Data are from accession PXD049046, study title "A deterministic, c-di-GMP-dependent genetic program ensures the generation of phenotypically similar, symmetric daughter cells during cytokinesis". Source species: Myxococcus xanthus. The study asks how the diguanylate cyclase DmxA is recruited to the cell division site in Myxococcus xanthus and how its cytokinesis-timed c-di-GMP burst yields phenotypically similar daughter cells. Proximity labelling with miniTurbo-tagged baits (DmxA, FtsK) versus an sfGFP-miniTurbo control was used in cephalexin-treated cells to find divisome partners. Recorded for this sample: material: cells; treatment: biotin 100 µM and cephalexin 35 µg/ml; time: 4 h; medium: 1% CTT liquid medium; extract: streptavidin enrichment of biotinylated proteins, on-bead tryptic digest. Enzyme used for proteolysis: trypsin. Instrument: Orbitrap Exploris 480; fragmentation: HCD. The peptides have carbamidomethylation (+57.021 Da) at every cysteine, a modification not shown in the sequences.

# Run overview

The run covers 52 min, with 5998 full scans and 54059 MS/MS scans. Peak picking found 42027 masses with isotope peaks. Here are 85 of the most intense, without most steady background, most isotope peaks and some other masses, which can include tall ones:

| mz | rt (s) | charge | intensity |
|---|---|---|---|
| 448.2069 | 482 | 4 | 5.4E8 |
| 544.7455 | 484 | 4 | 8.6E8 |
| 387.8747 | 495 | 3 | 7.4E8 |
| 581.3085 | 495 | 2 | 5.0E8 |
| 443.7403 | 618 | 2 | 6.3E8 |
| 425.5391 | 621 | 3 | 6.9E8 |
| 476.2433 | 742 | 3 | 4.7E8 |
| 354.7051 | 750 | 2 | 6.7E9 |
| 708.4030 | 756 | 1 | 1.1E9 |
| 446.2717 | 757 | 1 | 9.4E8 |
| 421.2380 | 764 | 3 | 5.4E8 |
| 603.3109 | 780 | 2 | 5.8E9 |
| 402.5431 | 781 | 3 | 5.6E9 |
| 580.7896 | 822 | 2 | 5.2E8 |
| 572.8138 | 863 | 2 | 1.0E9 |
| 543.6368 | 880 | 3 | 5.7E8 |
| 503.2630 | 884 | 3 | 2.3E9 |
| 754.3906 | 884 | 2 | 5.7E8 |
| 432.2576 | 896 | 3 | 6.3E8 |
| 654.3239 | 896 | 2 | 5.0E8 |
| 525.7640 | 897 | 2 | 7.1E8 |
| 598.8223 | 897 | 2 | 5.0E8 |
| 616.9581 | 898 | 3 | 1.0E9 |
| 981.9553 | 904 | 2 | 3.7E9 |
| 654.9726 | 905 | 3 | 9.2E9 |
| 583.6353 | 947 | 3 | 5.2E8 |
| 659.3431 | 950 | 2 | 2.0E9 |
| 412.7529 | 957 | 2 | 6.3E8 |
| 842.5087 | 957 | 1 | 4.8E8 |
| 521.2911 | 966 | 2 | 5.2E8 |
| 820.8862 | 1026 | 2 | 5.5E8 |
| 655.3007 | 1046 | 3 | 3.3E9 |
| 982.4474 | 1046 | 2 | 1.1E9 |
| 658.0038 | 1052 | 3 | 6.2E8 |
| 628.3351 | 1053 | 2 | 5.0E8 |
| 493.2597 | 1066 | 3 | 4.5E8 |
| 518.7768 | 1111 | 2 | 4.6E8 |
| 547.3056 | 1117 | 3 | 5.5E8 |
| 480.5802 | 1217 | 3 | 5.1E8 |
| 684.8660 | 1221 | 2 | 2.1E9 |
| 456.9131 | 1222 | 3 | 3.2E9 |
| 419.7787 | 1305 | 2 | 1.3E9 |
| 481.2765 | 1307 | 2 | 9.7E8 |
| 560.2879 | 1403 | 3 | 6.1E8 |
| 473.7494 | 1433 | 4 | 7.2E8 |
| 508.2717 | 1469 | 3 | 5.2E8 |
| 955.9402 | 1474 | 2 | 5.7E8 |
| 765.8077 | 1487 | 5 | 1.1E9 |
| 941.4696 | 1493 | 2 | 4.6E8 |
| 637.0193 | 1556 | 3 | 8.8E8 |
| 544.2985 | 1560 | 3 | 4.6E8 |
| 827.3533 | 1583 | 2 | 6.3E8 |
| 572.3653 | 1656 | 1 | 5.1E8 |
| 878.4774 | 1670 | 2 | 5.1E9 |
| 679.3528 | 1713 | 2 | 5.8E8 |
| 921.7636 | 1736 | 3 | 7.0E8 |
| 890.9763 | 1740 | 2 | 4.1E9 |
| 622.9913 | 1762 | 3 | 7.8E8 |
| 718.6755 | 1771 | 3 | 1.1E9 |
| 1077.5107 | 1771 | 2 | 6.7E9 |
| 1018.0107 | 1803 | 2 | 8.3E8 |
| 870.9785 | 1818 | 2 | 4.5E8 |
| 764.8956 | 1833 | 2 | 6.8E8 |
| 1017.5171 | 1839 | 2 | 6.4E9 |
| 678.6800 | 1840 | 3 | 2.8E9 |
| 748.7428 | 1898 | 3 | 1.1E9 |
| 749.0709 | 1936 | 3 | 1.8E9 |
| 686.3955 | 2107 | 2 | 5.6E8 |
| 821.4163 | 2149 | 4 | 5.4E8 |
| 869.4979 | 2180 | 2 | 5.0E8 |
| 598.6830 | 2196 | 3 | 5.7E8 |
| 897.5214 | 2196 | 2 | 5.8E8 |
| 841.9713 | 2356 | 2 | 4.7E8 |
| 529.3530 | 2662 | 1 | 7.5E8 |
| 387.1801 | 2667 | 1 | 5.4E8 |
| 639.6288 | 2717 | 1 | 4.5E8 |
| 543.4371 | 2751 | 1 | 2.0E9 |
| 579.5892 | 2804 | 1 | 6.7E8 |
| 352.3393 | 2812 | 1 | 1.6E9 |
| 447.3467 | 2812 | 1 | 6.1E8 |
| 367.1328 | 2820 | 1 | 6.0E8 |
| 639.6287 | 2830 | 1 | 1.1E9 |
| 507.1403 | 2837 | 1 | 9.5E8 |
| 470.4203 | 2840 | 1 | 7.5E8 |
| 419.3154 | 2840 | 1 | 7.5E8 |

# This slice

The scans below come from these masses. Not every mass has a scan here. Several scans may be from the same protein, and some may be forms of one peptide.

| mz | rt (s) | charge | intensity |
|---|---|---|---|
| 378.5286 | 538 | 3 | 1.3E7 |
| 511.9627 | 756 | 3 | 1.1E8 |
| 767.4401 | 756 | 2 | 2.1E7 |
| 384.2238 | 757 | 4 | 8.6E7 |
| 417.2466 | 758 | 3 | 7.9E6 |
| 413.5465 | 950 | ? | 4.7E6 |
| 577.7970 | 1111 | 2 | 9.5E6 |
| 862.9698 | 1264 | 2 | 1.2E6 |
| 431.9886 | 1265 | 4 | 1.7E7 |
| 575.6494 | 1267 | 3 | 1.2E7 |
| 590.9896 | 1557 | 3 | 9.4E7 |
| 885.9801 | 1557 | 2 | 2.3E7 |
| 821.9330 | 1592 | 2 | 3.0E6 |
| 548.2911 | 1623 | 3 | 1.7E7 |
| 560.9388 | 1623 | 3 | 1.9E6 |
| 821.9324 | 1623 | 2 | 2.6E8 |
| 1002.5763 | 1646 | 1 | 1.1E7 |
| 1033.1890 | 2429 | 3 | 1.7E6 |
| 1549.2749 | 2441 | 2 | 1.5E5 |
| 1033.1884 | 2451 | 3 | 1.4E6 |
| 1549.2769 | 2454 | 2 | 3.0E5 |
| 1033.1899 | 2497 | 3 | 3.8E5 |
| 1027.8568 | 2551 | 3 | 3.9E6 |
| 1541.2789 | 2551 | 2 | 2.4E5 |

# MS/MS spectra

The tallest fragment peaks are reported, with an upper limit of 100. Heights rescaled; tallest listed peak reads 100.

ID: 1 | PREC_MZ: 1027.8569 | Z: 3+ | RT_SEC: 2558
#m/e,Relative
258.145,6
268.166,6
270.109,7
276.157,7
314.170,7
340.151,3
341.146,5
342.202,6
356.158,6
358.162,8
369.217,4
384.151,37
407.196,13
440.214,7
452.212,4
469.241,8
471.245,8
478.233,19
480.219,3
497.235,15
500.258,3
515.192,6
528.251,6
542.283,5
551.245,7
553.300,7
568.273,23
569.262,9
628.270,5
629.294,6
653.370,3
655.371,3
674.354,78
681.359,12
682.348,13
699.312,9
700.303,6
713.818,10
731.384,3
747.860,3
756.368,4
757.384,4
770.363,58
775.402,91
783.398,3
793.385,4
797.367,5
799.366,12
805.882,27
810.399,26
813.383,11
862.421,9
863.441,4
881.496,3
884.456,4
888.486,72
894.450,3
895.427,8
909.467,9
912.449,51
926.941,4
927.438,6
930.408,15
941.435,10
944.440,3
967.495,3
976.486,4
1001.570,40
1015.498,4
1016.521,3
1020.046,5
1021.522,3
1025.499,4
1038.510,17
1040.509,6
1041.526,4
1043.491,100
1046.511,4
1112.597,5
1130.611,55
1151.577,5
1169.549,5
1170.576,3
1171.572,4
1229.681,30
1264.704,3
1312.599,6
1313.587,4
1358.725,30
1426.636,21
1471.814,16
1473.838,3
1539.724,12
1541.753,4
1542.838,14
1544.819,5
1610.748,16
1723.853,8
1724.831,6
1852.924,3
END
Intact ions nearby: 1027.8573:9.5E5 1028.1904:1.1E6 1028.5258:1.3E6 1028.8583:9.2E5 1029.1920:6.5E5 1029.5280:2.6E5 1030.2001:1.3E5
Shortlist:
#1 LPENVEMVMPGDNIAIEVELITPVAMEK, 0.98
Peak annotations: {"276.157": "y2+", "407.196": "y3+", "478.233": "y4+", "674.354": "y6+", "775.402": "y7+", "888.486": "y8+", "1001.570": "y9+", "1130.611": "y10+", "1229.681": "y11+", "1358.725": "y12+", "1471.814": "y13+", "1542.838": "y14+", "1020.046": "y19++", "553.300": "b5+", "682.348": "b6+", "813.383": "b7+", "912.449": "b8+", "1043.491": "b9+", "1312.599": "b12+", "1426.636": "b13+", "1539.724": "b14+", "1610.748": "b15+", "1723.853": "b16+", "258.145": "y2-H2O+", "757.384": "y7-H2O+", "1112.597": "y10-H2O+", "894.450": "b8-H2O+", "895.427": "b8-NH3+", "884.456": "a8+", "1015.498": "a9+", "268.166": "internal PVA", "270.109": "internal PGD", "314.170": "internal AIE", "340.151": "internal EVE-H2O", "341.146": "internal PEN", "342.202": "internal IEV", "358.162": "internal EVE", "384.151": "internal PGDN", "440.214": "internal PENV", "471.245": "internal IEVE", "497.235": "internal PGDNI", "528.251": "internal PVAME", "568.273": "internal PGDNIA"}

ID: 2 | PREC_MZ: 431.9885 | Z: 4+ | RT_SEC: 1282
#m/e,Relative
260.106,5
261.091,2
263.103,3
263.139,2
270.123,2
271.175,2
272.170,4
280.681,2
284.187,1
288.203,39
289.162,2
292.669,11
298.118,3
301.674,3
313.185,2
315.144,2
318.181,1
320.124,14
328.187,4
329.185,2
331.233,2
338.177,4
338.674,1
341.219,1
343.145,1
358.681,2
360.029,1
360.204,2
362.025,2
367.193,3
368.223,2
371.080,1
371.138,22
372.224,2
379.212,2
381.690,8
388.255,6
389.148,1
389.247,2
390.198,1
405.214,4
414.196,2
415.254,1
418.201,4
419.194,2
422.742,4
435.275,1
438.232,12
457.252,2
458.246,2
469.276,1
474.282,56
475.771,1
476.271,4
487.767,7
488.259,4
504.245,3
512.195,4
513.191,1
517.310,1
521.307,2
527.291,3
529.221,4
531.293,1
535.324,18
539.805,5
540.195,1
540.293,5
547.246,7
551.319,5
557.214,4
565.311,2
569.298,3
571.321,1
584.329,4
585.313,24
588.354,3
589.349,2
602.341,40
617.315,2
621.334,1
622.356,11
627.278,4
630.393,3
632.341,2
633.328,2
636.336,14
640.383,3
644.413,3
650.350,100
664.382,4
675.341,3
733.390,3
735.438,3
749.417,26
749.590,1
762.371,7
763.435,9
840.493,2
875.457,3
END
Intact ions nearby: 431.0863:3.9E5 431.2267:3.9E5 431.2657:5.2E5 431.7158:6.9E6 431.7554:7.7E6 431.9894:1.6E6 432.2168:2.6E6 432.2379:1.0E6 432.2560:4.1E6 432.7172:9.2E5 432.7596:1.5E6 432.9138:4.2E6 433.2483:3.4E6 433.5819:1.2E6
Shortlist:
#1 FKAQIYVLSKEEGGR, 0.90
Peak annotations: {"289.162": "y3+", "418.201": "y4+", "547.246": "y5+", "675.341": "y6+", "338.177": "y6++", "762.371": "y7+", "381.690": "y7++", "875.457": "y8+", "438.232": "y8++", "487.767": "y9++", "569.298": "y10++", "588.354": "b5+", "457.252": "b4-H2O+", "571.321": "b5-NH3+"}

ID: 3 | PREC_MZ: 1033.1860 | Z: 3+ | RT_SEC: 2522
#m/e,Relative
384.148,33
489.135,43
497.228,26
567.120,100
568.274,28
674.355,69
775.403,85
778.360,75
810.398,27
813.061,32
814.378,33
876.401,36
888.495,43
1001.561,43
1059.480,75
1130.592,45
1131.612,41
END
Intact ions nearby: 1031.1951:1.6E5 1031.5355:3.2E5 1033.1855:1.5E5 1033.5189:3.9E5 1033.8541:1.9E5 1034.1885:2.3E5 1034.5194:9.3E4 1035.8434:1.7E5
Shortlist:
#1 LPENVEMVM(+15.99)PGDNIAIEVELITPVAMEK, 0.35
#2 LPENVEM(+15.99)VMPGDNIAIEVELITPVAMEK, 0.25
#3 something else, 0.40
Peak annotations, taking the likeliest candidate: {"674.355": "y6+", "775.403": "y7+", "888.495": "y8+", "1001.561": "y9+", "1130.592": "y10+", "1059.480": "b9+", "384.148": "internal PGDN", "568.274": "internal PGDNIA"}

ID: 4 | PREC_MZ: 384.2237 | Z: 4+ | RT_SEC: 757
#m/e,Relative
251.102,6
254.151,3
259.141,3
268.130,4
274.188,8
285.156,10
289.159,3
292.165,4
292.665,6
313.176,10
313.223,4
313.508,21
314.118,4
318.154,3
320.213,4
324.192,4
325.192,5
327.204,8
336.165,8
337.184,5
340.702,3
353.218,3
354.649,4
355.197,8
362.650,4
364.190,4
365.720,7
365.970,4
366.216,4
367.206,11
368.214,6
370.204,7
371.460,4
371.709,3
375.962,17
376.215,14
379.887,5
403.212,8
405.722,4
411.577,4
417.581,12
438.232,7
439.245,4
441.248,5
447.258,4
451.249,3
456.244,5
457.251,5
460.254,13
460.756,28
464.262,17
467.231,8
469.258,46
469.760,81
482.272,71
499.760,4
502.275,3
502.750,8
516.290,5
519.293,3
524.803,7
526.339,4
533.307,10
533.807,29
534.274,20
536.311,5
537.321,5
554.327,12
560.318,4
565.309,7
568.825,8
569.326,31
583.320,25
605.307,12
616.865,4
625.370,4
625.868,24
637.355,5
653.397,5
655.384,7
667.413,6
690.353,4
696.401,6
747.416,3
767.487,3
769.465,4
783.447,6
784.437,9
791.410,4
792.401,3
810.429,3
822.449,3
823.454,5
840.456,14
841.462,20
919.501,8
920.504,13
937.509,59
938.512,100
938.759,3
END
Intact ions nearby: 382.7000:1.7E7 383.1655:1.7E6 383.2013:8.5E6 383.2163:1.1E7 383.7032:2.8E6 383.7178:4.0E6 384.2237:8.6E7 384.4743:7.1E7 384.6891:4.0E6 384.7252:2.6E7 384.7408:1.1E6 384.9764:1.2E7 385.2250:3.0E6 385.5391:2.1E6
Shortlist:
#1 GQVLAKPGSITPHTK, 0.99
Peak annotations: {"482.272": "y4+", "583.320": "y5+", "292.165": "y5++", "696.401": "y6+", "840.456": "y8+", "937.509": "y9+", "469.258": "y9++", "313.176": "y9+++", "533.307": "y10++", "568.825": "y11++", "625.370": "y12++", "285.156": "b3+", "367.206": "y3-H2O+", "464.262": "y4-H2O+", "565.309": "y5-H2O+", "822.449": "y8-H2O+", "919.501": "y9-H2O+", "460.254": "y9-H2O++", "268.130": "b3-NH3+", "313.223": "internal LAK", "318.154": "internal TPH-H2O", "336.165": "internal TPH", "355.197": "internal PGSI", "456.244": "internal PGSIT"}

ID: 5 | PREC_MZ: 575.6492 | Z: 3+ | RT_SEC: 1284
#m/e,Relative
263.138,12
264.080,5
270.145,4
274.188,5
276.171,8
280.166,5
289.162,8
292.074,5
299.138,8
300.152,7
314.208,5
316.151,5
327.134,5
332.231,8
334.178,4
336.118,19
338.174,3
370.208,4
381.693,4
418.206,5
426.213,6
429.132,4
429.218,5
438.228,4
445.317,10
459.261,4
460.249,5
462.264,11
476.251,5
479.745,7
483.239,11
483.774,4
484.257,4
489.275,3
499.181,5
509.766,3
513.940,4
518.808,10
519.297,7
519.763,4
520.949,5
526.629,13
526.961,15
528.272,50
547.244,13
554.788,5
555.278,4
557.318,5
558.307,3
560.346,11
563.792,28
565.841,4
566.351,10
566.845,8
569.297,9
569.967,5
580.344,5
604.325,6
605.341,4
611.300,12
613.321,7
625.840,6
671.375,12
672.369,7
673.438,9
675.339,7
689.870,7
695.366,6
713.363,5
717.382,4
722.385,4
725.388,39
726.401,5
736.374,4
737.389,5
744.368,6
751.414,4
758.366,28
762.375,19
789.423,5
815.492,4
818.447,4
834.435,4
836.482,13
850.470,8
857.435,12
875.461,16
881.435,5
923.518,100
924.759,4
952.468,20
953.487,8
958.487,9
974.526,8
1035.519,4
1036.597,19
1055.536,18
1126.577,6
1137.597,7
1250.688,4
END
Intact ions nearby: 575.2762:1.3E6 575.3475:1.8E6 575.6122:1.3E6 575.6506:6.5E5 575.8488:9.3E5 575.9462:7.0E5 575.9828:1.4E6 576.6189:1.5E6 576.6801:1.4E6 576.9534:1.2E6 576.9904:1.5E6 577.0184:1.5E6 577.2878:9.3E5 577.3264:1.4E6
Same neutral mass as scan 2, at another charge and at about the same time. Shared peaks include scan 2's y5+, y6+, y6++, y7+, y7++, y8+, y8++ and y10++.
Shortlist:
#1 FKAQIYVLSKEEGGR, 0.99
Peak annotations: {"289.162": "y3+", "418.206": "y4+", "547.244": "y5+", "675.339": "y6+", "338.174": "y6++", "762.375": "y7+", "381.693": "y7++", "875.461": "y8+", "438.228": "y8++", "974.526": "y9+", "1137.597": "y10+", "569.297": "y10++", "1250.688": "y11+", "625.840": "y11++", "689.870": "y12++", "460.249": "y12+++", "725.388": "y13++", "789.423": "y14++", "526.629": "y14+++", "276.171": "b2+", "751.414": "b6+", "850.470": "b7+", "744.368": "y7-H2O+", "857.435": "y8-H2O+", "569.967": "parent-NH3+++", "476.251": "internal AQIY", "526.961": "y14+++ isotope"}
Another precursor seems to contribute: DGYYVAPTVFQGHNR [z=3] - b3+ 336.118, y4+ 483.239, b4+ 499.181, y5+ 611.300, y6+ 758.366, y8+ 958.487, y9+ 1055.536, y10+ 1126.577

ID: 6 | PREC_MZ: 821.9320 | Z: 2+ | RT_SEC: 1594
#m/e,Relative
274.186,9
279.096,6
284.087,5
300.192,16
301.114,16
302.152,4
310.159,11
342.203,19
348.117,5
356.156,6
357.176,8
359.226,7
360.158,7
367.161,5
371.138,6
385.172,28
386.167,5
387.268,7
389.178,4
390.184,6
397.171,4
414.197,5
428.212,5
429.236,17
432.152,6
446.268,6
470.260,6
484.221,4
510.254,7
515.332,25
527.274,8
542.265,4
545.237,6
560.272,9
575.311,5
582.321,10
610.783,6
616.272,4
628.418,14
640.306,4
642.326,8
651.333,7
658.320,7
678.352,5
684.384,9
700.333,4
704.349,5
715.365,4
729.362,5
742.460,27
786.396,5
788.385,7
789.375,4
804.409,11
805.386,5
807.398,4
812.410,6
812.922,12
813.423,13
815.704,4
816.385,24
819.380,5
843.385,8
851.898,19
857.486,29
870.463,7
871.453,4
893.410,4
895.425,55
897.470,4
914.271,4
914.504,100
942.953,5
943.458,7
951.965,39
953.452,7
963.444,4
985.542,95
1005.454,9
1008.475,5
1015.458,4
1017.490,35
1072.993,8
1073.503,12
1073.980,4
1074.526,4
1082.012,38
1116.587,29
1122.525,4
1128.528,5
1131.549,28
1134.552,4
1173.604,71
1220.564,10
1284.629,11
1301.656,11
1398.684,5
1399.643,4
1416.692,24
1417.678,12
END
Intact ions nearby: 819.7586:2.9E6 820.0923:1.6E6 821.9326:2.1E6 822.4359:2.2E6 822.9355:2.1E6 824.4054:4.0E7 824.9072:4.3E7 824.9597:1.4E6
Shortlist:
#1 LLDQGMAGDNIGALVR, 0.99
Peak annotations: {"274.186": "y2+", "387.268": "y3+", "515.332": "y5+", "628.418": "y6+", "742.460": "y7+", "857.486": "y8+", "914.504": "y9+", "985.542": "y10+", "1116.587": "y11+", "1173.604": "y12+", "1301.656": "y13+", "651.333": "y13++", "1416.692": "y14+", "342.203": "b3+", "470.260": "b4+", "527.274": "b5+", "658.320": "b6+", "729.362": "b7+", "786.396": "b8+", "1015.458": "b10+", "1128.528": "b11+", "897.470": "y9-NH3+", "1284.629": "y13-NH3+", "642.326": "y13-H2O++", "1398.684": "y14-H2O+", "1399.643": "y14-NH3+", "700.333": "y14-NH3++", "510.254": "b5-NH3+", "640.306": "b6-H2O+", "812.922": "parent-H2O++", "813.423": "parent-NH3++", "301.114": "internal DQG", "357.176": "internal LDQ", "414.197": "internal LDQG", "432.152": "internal DQGM"}

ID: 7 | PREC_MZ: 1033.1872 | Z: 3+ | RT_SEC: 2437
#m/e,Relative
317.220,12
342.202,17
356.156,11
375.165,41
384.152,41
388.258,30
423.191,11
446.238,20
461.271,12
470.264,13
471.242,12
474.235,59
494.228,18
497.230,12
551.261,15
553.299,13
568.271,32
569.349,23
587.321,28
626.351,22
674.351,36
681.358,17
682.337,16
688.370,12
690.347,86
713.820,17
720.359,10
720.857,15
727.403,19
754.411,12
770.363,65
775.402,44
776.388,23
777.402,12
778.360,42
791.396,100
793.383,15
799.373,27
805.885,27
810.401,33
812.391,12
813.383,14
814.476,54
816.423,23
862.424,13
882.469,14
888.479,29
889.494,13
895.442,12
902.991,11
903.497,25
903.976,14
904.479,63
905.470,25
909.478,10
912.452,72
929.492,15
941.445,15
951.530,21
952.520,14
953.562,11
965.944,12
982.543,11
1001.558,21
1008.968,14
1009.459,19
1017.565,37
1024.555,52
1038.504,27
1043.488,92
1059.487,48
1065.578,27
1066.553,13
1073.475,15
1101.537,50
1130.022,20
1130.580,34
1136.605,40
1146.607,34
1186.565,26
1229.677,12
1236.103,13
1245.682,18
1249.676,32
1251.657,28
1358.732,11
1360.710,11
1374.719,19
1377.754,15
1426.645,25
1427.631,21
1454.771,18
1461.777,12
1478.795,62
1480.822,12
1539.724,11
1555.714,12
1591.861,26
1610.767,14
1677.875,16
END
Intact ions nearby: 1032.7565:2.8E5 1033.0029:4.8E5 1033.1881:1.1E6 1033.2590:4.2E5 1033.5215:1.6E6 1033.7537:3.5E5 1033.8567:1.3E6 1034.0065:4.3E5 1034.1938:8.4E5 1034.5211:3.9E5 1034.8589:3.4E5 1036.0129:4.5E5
Relative to scan 1, the neutral mass is about 15.99 Da heavier. Recurring here: that scan's b5+, b6+, b7+, b8+, b9+, b13+, b14+ and b15+. Shifted by that mass: that scan's y3+ to 423.191, y4+ to 494.228, y6+ to 690.347, y7+ to 791.396, y8+ to 904.479.
Shortlist:
#1 LPENVEMVMPGDNIAIEVELITPVAM(+15.99)EK, 0.99
Peak annotations: {"423.191": "y3+", "494.228": "y4+", "690.347": "y6+", "791.396": "y7+", "904.479": "y8+", "1017.565": "y9+", "1146.607": "y10+", "1245.682": "y11+", "1374.719": "y12+", "553.299": "b5+", "682.337": "b6+", "813.383": "b7+", "912.452": "b8+", "1043.488": "b9+", "1426.645": "b13+", "1539.724": "b14+", "1610.767": "b15+", "626.351": "y6-CH4SO+", "727.403": "y7-CH4SO+", "953.562": "y9-CH4SO+", "342.202": "internal IEV", "384.152": "internal PGDN", "471.242": "internal IEVE", "568.271": "internal PGDNIA"}

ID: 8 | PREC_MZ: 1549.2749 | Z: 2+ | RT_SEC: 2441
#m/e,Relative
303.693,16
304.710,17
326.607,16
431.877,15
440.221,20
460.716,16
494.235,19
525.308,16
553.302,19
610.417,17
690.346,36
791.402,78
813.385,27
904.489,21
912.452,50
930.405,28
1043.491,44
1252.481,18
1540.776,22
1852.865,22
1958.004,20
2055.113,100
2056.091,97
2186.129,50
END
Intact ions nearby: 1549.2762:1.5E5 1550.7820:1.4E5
The same neutral mass as scan 7, at another charge and at about the same time. Shared peaks include scan 7's b5+, b7+, b8+, b9+, y4+, y6+, y7+ and y8+.
Shortlist:
#1 LPENVEMVMPGDNIAIEVELITPVAM(+15.99)EK, 0.90
Peak annotations: {"494.235": "y4+", "690.346": "y6+", "791.402": "y7+", "904.489": "y8+", "1958.004": "y18+", "2055.113": "y19+", "2186.129": "y20+", "553.302": "b5+", "813.385": "b7+", "912.452": "b8+", "1043.491": "b9+", "1852.865": "b17+", "525.308": "a5+", "1540.776": "parent-NH3++"}

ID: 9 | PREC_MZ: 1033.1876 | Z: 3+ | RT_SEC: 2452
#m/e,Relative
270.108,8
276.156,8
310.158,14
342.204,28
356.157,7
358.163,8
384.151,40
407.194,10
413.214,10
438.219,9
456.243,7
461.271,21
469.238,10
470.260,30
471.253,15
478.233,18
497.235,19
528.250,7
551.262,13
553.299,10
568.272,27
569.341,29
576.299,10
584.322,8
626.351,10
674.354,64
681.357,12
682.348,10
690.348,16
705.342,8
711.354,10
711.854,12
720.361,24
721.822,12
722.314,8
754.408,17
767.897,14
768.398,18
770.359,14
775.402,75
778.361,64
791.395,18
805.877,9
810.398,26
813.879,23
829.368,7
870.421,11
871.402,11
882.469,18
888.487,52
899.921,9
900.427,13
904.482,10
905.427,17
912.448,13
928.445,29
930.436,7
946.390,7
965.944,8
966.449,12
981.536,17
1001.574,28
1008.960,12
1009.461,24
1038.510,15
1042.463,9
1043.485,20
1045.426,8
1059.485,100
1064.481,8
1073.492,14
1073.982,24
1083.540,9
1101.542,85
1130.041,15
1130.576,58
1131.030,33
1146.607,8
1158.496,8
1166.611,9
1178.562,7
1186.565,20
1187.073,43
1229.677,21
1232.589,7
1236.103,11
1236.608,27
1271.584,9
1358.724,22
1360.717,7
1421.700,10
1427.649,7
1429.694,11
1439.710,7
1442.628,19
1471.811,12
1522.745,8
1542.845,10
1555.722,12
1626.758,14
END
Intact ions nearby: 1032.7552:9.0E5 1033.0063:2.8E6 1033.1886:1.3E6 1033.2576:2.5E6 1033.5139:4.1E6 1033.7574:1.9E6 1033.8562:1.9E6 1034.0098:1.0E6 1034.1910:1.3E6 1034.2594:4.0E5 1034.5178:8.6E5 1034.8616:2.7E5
Compared with scan 1, the neutral mass is about 15.99 Da heavier. Recurring here: that scan's y6+, y7+, y8+, y9+, y11+, y12+, y13+ and y14+. Shifted by that mass: that scan's b8+ to 928.445, b9+ to 1059.485, b13+ to 1442.628, b14+ to 1555.722, b15+ to 1626.758.
Shortlist:
#1 LPENVEM(+15.99)VMPGDNIAIEVELITPVAMEK, 0.90
#2 LPENVEMVM(+15.99)PGDNIAIEVELITPVAMEK, 0.10
Peak annotations, taking the likeliest candidate: {"276.156": "y2+", "407.194": "y3+", "478.233": "y4+", "674.354": "y6+", "775.402": "y7+", "888.487": "y8+", "1001.574": "y9+", "1229.677": "y11+", "1358.724": "y12+", "1471.811": "y13+", "1542.845": "y14+", "553.299": "b5+", "928.445": "b8+", "1059.485": "b9+", "1442.628": "b13+", "1555.722": "b14+", "1626.758": "b15+", "1042.463": "b9-NH3+", "270.108": "internal PGD", "342.204": "internal IEV", "358.163": "internal EVE", "384.151": "internal PGDN", "497.235": "internal PGDNI", "528.250": "internal PVAME", "568.272": "internal PGDNIA"}

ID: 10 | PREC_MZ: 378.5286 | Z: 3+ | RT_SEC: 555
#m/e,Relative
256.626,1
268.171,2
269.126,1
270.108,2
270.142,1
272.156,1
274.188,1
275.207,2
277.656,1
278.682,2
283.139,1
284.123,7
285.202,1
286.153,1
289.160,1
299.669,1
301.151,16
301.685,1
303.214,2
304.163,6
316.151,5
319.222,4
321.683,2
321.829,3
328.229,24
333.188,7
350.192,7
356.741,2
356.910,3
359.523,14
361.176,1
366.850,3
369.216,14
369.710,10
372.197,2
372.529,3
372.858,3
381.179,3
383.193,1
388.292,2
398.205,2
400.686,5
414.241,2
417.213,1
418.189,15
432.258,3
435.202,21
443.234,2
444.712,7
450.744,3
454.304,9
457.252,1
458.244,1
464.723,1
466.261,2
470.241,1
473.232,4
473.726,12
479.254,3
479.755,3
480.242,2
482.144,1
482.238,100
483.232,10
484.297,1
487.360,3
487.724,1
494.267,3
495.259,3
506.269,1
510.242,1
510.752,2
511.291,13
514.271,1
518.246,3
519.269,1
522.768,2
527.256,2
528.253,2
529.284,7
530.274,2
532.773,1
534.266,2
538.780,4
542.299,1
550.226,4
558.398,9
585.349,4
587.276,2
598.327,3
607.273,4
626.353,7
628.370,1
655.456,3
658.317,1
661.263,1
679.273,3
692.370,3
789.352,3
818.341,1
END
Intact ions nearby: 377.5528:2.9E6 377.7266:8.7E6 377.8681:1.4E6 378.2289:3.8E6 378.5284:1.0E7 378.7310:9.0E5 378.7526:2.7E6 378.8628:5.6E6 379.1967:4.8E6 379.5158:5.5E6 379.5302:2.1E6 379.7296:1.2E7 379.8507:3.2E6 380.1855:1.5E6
Shortlist:
#1 GLKREDMER, 0.99
Peak annotations: {"304.163": "y2+", "435.202": "y3+", "550.226": "y4+", "679.273": "y5+", "418.189": "y6++", "482.238": "y7++", "321.829": "y7+++", "538.780": "y8++", "359.523": "y8+++", "350.192": "b6++", "286.153": "y2-H2O+", "661.263": "y5-H2O+", "818.341": "y6-NH3+", "473.232": "y7-H2O++", "473.726": "y7-NH3++", "372.529": "parent-H2O+++", "372.858": "parent-NH3+++"}
Another precursor seems to contribute: TPAVIKK [z=2] - y2+ 275.207, b4+ 369.216, y3+ 388.292, y4+ 487.360, y5+ 558.398

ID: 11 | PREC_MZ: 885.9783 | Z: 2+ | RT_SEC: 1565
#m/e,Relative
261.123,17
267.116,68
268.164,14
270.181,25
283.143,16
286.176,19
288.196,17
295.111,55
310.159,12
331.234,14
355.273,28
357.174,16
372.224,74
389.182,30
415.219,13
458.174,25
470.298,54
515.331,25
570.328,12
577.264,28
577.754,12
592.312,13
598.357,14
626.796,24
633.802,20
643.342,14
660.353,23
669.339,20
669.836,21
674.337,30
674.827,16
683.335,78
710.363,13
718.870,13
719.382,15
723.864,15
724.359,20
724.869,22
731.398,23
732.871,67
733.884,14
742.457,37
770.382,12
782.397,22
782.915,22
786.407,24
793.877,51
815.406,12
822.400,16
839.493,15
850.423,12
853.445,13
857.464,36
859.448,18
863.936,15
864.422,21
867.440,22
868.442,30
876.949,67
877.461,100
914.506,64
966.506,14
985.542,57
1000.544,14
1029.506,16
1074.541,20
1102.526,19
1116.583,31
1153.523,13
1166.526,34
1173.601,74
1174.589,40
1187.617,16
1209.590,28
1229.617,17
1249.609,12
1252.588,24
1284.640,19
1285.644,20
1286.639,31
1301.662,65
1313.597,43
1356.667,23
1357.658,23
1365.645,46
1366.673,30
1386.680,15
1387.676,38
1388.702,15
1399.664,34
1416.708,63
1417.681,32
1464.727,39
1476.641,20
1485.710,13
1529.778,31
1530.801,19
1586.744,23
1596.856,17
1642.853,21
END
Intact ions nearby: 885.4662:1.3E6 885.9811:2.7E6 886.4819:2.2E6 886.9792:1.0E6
Compared with scan 6, the neutral mass is about 128.09 Da heavier. Shared peaks include that scan's y5+, y7+, y9+, y10+, y11+, y12+, y13+ and y14+. Moved by the same mass: that scan's b3+ to 470.298 (b4+ here), b4+ to 598.357 (b5+ here), b7+ to 857.464 (b8+ here).
Shortlist:
#1 KLLDQGMAGDNIGALVR, 0.99
Peak annotations: {"515.331": "y5+", "742.457": "y7+", "914.506": "y9+", "985.542": "y10+", "1116.583": "y11+", "1173.601": "y12+", "1301.662": "y13+", "1416.708": "y14+", "1529.778": "y15+", "1642.853": "y16+", "355.273": "b3+", "470.298": "b4+", "598.357": "b5+", "857.464": "b8+", "1029.506": "b10+", "1596.856": "b16+", "1284.640": "y13-NH3+", "1399.664": "y14-NH3+", "1366.673": "b14-H2O+", "877.461": "parent-NH3++", "1285.644": "y13-NH3+ isotope", "1286.639": "y13-NH3+ 2nd isotope"}

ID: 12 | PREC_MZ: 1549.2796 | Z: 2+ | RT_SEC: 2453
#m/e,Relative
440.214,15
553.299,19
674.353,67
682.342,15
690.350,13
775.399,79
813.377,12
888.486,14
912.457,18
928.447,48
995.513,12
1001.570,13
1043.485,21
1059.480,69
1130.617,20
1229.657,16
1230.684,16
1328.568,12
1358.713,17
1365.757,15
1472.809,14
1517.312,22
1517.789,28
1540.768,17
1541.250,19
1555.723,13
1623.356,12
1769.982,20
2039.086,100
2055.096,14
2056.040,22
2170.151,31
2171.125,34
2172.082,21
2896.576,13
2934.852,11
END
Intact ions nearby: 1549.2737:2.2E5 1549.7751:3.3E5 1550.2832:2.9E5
The same neutral mass as scan 9, at another charge and at about the same time. A modification may sit on another residue here, which would move the fragments between the two sites. The peaks in common include scan 9's b9+, b14+, y6+, y7+, y8+, y9+, y11+ and y12+.
Shortlist:
#1 LPENVEMVM(+15.99)PGDNIAIEVELITPVAMEK, 0.85
#2 LPENVEM(+15.99)VMPGDNIAIEVELITPVAMEK, 0.10
Peak annotations, taking the likeliest candidate: {"674.353": "y6+", "775.399": "y7+", "888.486": "y8+", "1001.570": "y9+", "1130.617": "y10+", "1229.657": "y11+", "1358.713": "y12+", "1769.982": "y16+", "2039.086": "y19+", "553.299": "b5+", "682.342": "b6+", "813.377": "b7+", "912.457": "b8+", "1059.480": "b9+", "1328.568": "b12+", "1555.723": "b14+", "1540.768": "parent-NH3++", "440.214": "internal PENV"}

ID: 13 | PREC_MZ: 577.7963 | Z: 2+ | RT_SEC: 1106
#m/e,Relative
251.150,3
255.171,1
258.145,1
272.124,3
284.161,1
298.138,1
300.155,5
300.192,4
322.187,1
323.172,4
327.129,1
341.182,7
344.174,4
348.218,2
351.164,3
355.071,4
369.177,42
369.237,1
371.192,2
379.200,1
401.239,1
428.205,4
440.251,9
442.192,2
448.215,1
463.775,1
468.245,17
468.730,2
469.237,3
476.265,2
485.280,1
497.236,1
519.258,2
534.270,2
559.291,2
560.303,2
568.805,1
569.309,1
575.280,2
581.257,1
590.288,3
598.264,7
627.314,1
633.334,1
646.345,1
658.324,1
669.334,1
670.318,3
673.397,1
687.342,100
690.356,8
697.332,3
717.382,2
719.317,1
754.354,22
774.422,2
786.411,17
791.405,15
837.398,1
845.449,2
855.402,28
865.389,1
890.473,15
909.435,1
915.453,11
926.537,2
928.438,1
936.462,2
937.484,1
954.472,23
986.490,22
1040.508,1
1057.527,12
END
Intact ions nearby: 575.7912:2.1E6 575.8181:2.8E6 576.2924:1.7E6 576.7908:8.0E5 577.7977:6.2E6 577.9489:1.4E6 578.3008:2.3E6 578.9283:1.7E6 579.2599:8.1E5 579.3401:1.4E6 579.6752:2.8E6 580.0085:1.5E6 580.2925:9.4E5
Shortlist:
#1 TVVTGVEM(+15.99)FR, 0.99
Peak annotations: {"322.187": "y2+", "598.264": "y4+", "697.332": "y5+", "754.354": "y6+", "855.402": "y7+", "428.205": "y7++", "954.472": "y8+", "300.192": "b3+", "401.239": "b4+", "534.270": "y4-CH4SO+", "633.334": "y5-CH4SO+", "690.356": "y6-CH4SO+", "791.405": "y7-CH4SO+", "837.398": "y7-H2O+", "890.473": "y8-CH4SO+", "936.462": "y8-H2O+", "468.730": "y8-H2O++", "440.251": "b5-H2O+", "258.145": "internal VTG"}

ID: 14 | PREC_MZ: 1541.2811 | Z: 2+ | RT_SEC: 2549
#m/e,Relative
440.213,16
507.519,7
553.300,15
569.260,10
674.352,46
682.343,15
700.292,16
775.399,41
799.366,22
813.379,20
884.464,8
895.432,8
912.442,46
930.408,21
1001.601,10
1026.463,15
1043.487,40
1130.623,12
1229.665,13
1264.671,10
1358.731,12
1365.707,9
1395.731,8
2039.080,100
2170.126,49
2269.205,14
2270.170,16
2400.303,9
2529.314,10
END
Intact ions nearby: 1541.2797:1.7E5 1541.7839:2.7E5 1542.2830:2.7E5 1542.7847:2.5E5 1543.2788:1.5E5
The same neutral mass as scan 1, at another charge and at about the same time. The peaks in common include that scan's b7+, b8+, b9+, y6+, y7+, y10+, y11+ and y12+.
Shortlist:
#1 LPENVEMVMPGDNIAIEVELITPVAMEK, 0.90
Peak annotations: {"674.352": "y6+", "775.399": "y7+", "1130.623": "y10+", "1229.665": "y11+", "1358.731": "y12+", "2039.080": "y19+", "2170.126": "y20+", "2269.205": "y21+", "2529.314": "y23+", "553.300": "b5+", "682.343": "b6+", "813.379": "b7+", "912.442": "b8+", "1043.487": "b9+", "895.432": "b8-NH3+", "1026.463": "b9-NH3+", "440.213": "internal PENV", "569.260": "internal PENVE"}

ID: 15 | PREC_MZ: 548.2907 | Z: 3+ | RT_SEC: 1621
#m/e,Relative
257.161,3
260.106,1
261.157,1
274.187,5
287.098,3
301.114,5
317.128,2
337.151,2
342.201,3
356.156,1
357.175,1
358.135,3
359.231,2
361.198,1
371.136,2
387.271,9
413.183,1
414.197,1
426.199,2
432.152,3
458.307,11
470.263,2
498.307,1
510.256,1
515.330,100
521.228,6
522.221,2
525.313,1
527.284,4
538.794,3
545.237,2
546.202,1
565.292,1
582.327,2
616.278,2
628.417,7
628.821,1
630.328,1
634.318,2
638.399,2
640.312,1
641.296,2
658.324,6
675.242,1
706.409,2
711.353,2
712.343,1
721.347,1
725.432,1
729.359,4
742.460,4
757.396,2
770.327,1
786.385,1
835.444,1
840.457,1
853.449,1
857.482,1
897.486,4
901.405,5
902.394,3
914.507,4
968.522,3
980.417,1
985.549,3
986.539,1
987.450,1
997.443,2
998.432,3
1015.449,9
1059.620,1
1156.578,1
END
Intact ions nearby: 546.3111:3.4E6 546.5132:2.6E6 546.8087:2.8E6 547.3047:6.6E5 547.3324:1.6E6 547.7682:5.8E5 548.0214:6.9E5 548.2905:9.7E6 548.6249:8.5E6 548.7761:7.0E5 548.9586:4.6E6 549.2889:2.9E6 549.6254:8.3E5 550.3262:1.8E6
The same neutral mass as scan 6, in a different charge state and at about the same time. Shared peaks include that scan's y2+, y3+, y5+, y6+, y7+, y8+, y9+ and y10+.
Shortlist:
#1 LLDQGMAGDNIGALVR, 0.99
Peak annotations: {"274.187": "y2+", "387.271": "y3+", "458.307": "y4+", "515.330": "y5+", "628.417": "y6+", "742.460": "y7+", "857.482": "y8+", "914.507": "y9+", "985.549": "y10+", "342.201": "b3+", "470.263": "b4+", "527.284": "b5+", "658.324": "b6+", "729.359": "b7+", "786.385": "b8+", "901.405": "b9+", "1015.449": "b10+", "257.161": "y2-NH3+", "498.307": "y5-NH3+", "725.432": "y7-NH3+", "840.457": "y8-NH3+", "897.486": "y9-NH3+", "968.522": "y10-NH3+", "1156.578": "y12-NH3+", "510.256": "b5-NH3+", "640.312": "b6-H2O+", "641.296": "b6-NH3+", "711.353": "b7-H2O+", "712.343": "b7-NH3+", "997.443": "b10-H2O+", "998.432": "b10-NH3+", "630.328": "a6+", "987.450": "a10+", "260.106": "internal GMA", "287.098": "internal GDN", "301.114": "internal DQG", "317.128": "internal QGM", "357.175": "internal LDQ", "358.135": "internal AGDN", "414.197": "internal LDQG", "432.152": "internal DQGM"}

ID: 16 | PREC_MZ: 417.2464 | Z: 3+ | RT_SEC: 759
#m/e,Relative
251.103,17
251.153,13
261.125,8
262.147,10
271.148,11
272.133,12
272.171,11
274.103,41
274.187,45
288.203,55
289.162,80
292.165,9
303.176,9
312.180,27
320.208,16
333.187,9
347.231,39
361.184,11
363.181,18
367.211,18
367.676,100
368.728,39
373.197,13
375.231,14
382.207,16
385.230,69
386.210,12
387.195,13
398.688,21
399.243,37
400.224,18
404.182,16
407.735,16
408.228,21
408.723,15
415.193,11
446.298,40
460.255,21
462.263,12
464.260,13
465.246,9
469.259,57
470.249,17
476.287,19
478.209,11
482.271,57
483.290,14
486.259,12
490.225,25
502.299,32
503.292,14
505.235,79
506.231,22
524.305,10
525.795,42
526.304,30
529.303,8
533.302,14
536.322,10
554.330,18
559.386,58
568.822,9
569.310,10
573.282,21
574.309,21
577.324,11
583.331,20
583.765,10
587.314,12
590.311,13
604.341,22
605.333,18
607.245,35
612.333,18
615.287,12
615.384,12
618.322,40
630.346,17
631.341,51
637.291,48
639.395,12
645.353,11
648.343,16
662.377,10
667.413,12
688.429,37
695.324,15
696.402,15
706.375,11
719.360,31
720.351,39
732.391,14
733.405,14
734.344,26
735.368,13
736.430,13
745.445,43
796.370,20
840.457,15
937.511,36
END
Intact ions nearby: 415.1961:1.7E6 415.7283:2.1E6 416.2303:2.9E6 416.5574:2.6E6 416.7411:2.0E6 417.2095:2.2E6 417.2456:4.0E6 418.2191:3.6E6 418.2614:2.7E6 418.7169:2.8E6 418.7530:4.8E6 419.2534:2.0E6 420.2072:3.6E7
Against scan 4, this peptide measures about 284.15 Da lighter. The two peak together, so the shorter may have broken off the longer in the ion source. Recurring here: that scan's y4+, y5++, y6+, y8+, y9+, y9++, y10++ and y11++.
Shortlist:
#1 LAKPGSITPHTK, 0.90
Peak annotations: {"482.271": "y4+", "292.165": "y5++", "696.402": "y6+", "840.457": "y8+", "937.511": "y9+", "469.259": "y9++", "533.302": "y10++", "568.822": "y11++", "554.330": "b6+", "667.413": "b7+", "367.211": "y3-H2O+", "464.260": "y4-H2O+", "465.246": "y4-NH3+", "460.255": "y9-H2O++", "524.305": "y10-H2O++", "536.322": "b6-H2O+"}

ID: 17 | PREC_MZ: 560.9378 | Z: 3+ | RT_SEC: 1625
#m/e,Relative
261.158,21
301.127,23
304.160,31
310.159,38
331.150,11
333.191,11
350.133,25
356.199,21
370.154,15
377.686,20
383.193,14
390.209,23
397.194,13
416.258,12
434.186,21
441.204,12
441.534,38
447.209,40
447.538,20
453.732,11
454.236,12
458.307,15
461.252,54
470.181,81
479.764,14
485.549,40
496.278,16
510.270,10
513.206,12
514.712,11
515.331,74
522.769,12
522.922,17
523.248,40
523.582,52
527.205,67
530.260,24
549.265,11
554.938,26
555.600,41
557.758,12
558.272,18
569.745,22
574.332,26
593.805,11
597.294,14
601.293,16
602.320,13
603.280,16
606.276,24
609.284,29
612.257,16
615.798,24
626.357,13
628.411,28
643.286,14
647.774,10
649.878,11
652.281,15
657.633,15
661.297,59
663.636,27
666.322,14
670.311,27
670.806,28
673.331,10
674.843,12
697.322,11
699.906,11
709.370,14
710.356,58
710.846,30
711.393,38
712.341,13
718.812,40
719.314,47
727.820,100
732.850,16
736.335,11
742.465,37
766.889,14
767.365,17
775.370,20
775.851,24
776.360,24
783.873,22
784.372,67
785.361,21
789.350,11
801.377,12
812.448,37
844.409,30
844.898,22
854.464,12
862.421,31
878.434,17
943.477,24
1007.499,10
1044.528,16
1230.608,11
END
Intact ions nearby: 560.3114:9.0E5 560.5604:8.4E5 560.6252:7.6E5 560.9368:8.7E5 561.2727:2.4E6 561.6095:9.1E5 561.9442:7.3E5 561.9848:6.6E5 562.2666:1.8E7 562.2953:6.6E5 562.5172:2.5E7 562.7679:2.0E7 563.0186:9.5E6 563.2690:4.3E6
Compared with scan 15, this peptide measures about 37.94 Da heavier. Recurring here: that scan's y4+, y5+, y6+ and y7+.
Shortlist:
#1 LLDQGMAGDNIGALVR + a calcium ion in place of two protons (+37.947 Da) (site open), 0.90
Peak annotations: {"458.307": "y4+", "515.331": "y5+", "628.411": "y6+", "742.465": "y7+", "606.276": "y12++", "670.311": "y13++", "447.209": "y13+++", "727.820": "y14++", "485.549": "y14+++", "784.372": "y15++", "523.248": "y15+++", "661.297": "y13-H2O++", "718.812": "y14-H2O++", "719.314": "y14-NH3++", "775.370": "y15-H2O++", "775.851": "y15-NH3++", "712.341": "b7-NH3+", "554.938": "parent-H2O+++", "523.582": "y15+++ isotope"}

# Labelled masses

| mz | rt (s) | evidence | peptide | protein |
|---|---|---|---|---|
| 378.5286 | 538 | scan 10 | GLKREDMER | tuf2 (or a close relative) |
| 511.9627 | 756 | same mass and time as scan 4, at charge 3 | GQVLAKPGSITPHTK | tuf2 (or a close relative) |
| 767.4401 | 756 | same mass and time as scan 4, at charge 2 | GQVLAKPGSITPHTK | tuf2 (or a close relative) |
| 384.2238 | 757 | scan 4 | GQVLAKPGSITPHTK | tuf2 (or a close relative) |
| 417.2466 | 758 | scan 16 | LAKPGSITPHTK | tuf2 (or a close relative) |
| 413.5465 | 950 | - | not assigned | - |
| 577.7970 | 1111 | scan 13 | TVVTGVEM(+15.99)FR | tuf2 (or a close relative) |
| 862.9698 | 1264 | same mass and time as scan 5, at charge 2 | FKAQIYVLSKEEGGR | tuf2 (or a close relative) |
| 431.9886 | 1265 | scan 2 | FKAQIYVLSKEEGGR | tuf2 (or a close relative) |
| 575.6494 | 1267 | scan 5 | FKAQIYVLSKEEGGR | tuf2 (or a close relative) |
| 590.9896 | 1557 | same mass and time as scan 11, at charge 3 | KLLDQGMAGDNIGALVR | tuf2 (or a close relative) |
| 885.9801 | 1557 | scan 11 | KLLDQGMAGDNIGALVR | tuf2 (or a close relative) |
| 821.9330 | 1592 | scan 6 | LLDQGMAGDNIGALVR | tuf2 (or a close relative) |
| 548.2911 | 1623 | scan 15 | LLDQGMAGDNIGALVR | tuf2 (or a close relative) |
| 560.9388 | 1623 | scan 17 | LLDQGMAGDNIGALVR + a calcium ion in place of two protons (+37.947 Da) (site open) | tuf2 (or a close relative) |
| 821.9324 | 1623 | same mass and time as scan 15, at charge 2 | LLDQGMAGDNIGALVR | tuf2 (or a close relative) |
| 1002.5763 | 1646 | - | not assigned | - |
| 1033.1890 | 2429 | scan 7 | LPENVEMVMPGDNIAIEVELITPVAM(+15.99)EK | tuf2 (or a close relative) |
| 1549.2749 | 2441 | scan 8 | LPENVEMVMPGDNIAIEVELITPVAM(+15.99)EK | tuf2 (or a close relative) |
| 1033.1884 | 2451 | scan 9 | LPENVEM(+15.99)VMPGDNIAIEVELITPVAMEK (site uncertain) | tuf2 (or a close relative) |
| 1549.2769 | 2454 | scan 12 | LPENVEMVM(+15.99)PGDNIAIEVELITPVAMEK (site uncertain) | tuf2 (or a close relative) |
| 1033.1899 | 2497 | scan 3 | LPENVEMVM(+15.99)PGDNIAIEVELITPVAMEK (only a guess) | tuf2 (or a close relative), if the peptide is right |
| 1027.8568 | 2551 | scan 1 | LPENVEMVMPGDNIAIEVELITPVAMEK | tuf2 (or a close relative) |
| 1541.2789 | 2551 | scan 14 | LPENVEMVMPGDNIAIEVELITPVAMEK | tuf2 (or a close relative) |

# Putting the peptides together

- Scans 1, 2, 4, 5, 6, 7, 8, 9, 10, 11, 12, 13, 14, 15, 16 and 17: 8 peptides of Elongation factor Tu 2 (tuf2, Q1D776). These scans cover residues 256-321 and 346-373 of its 396 residues. Each could also come from a close relative. Scan 3 may belong here too.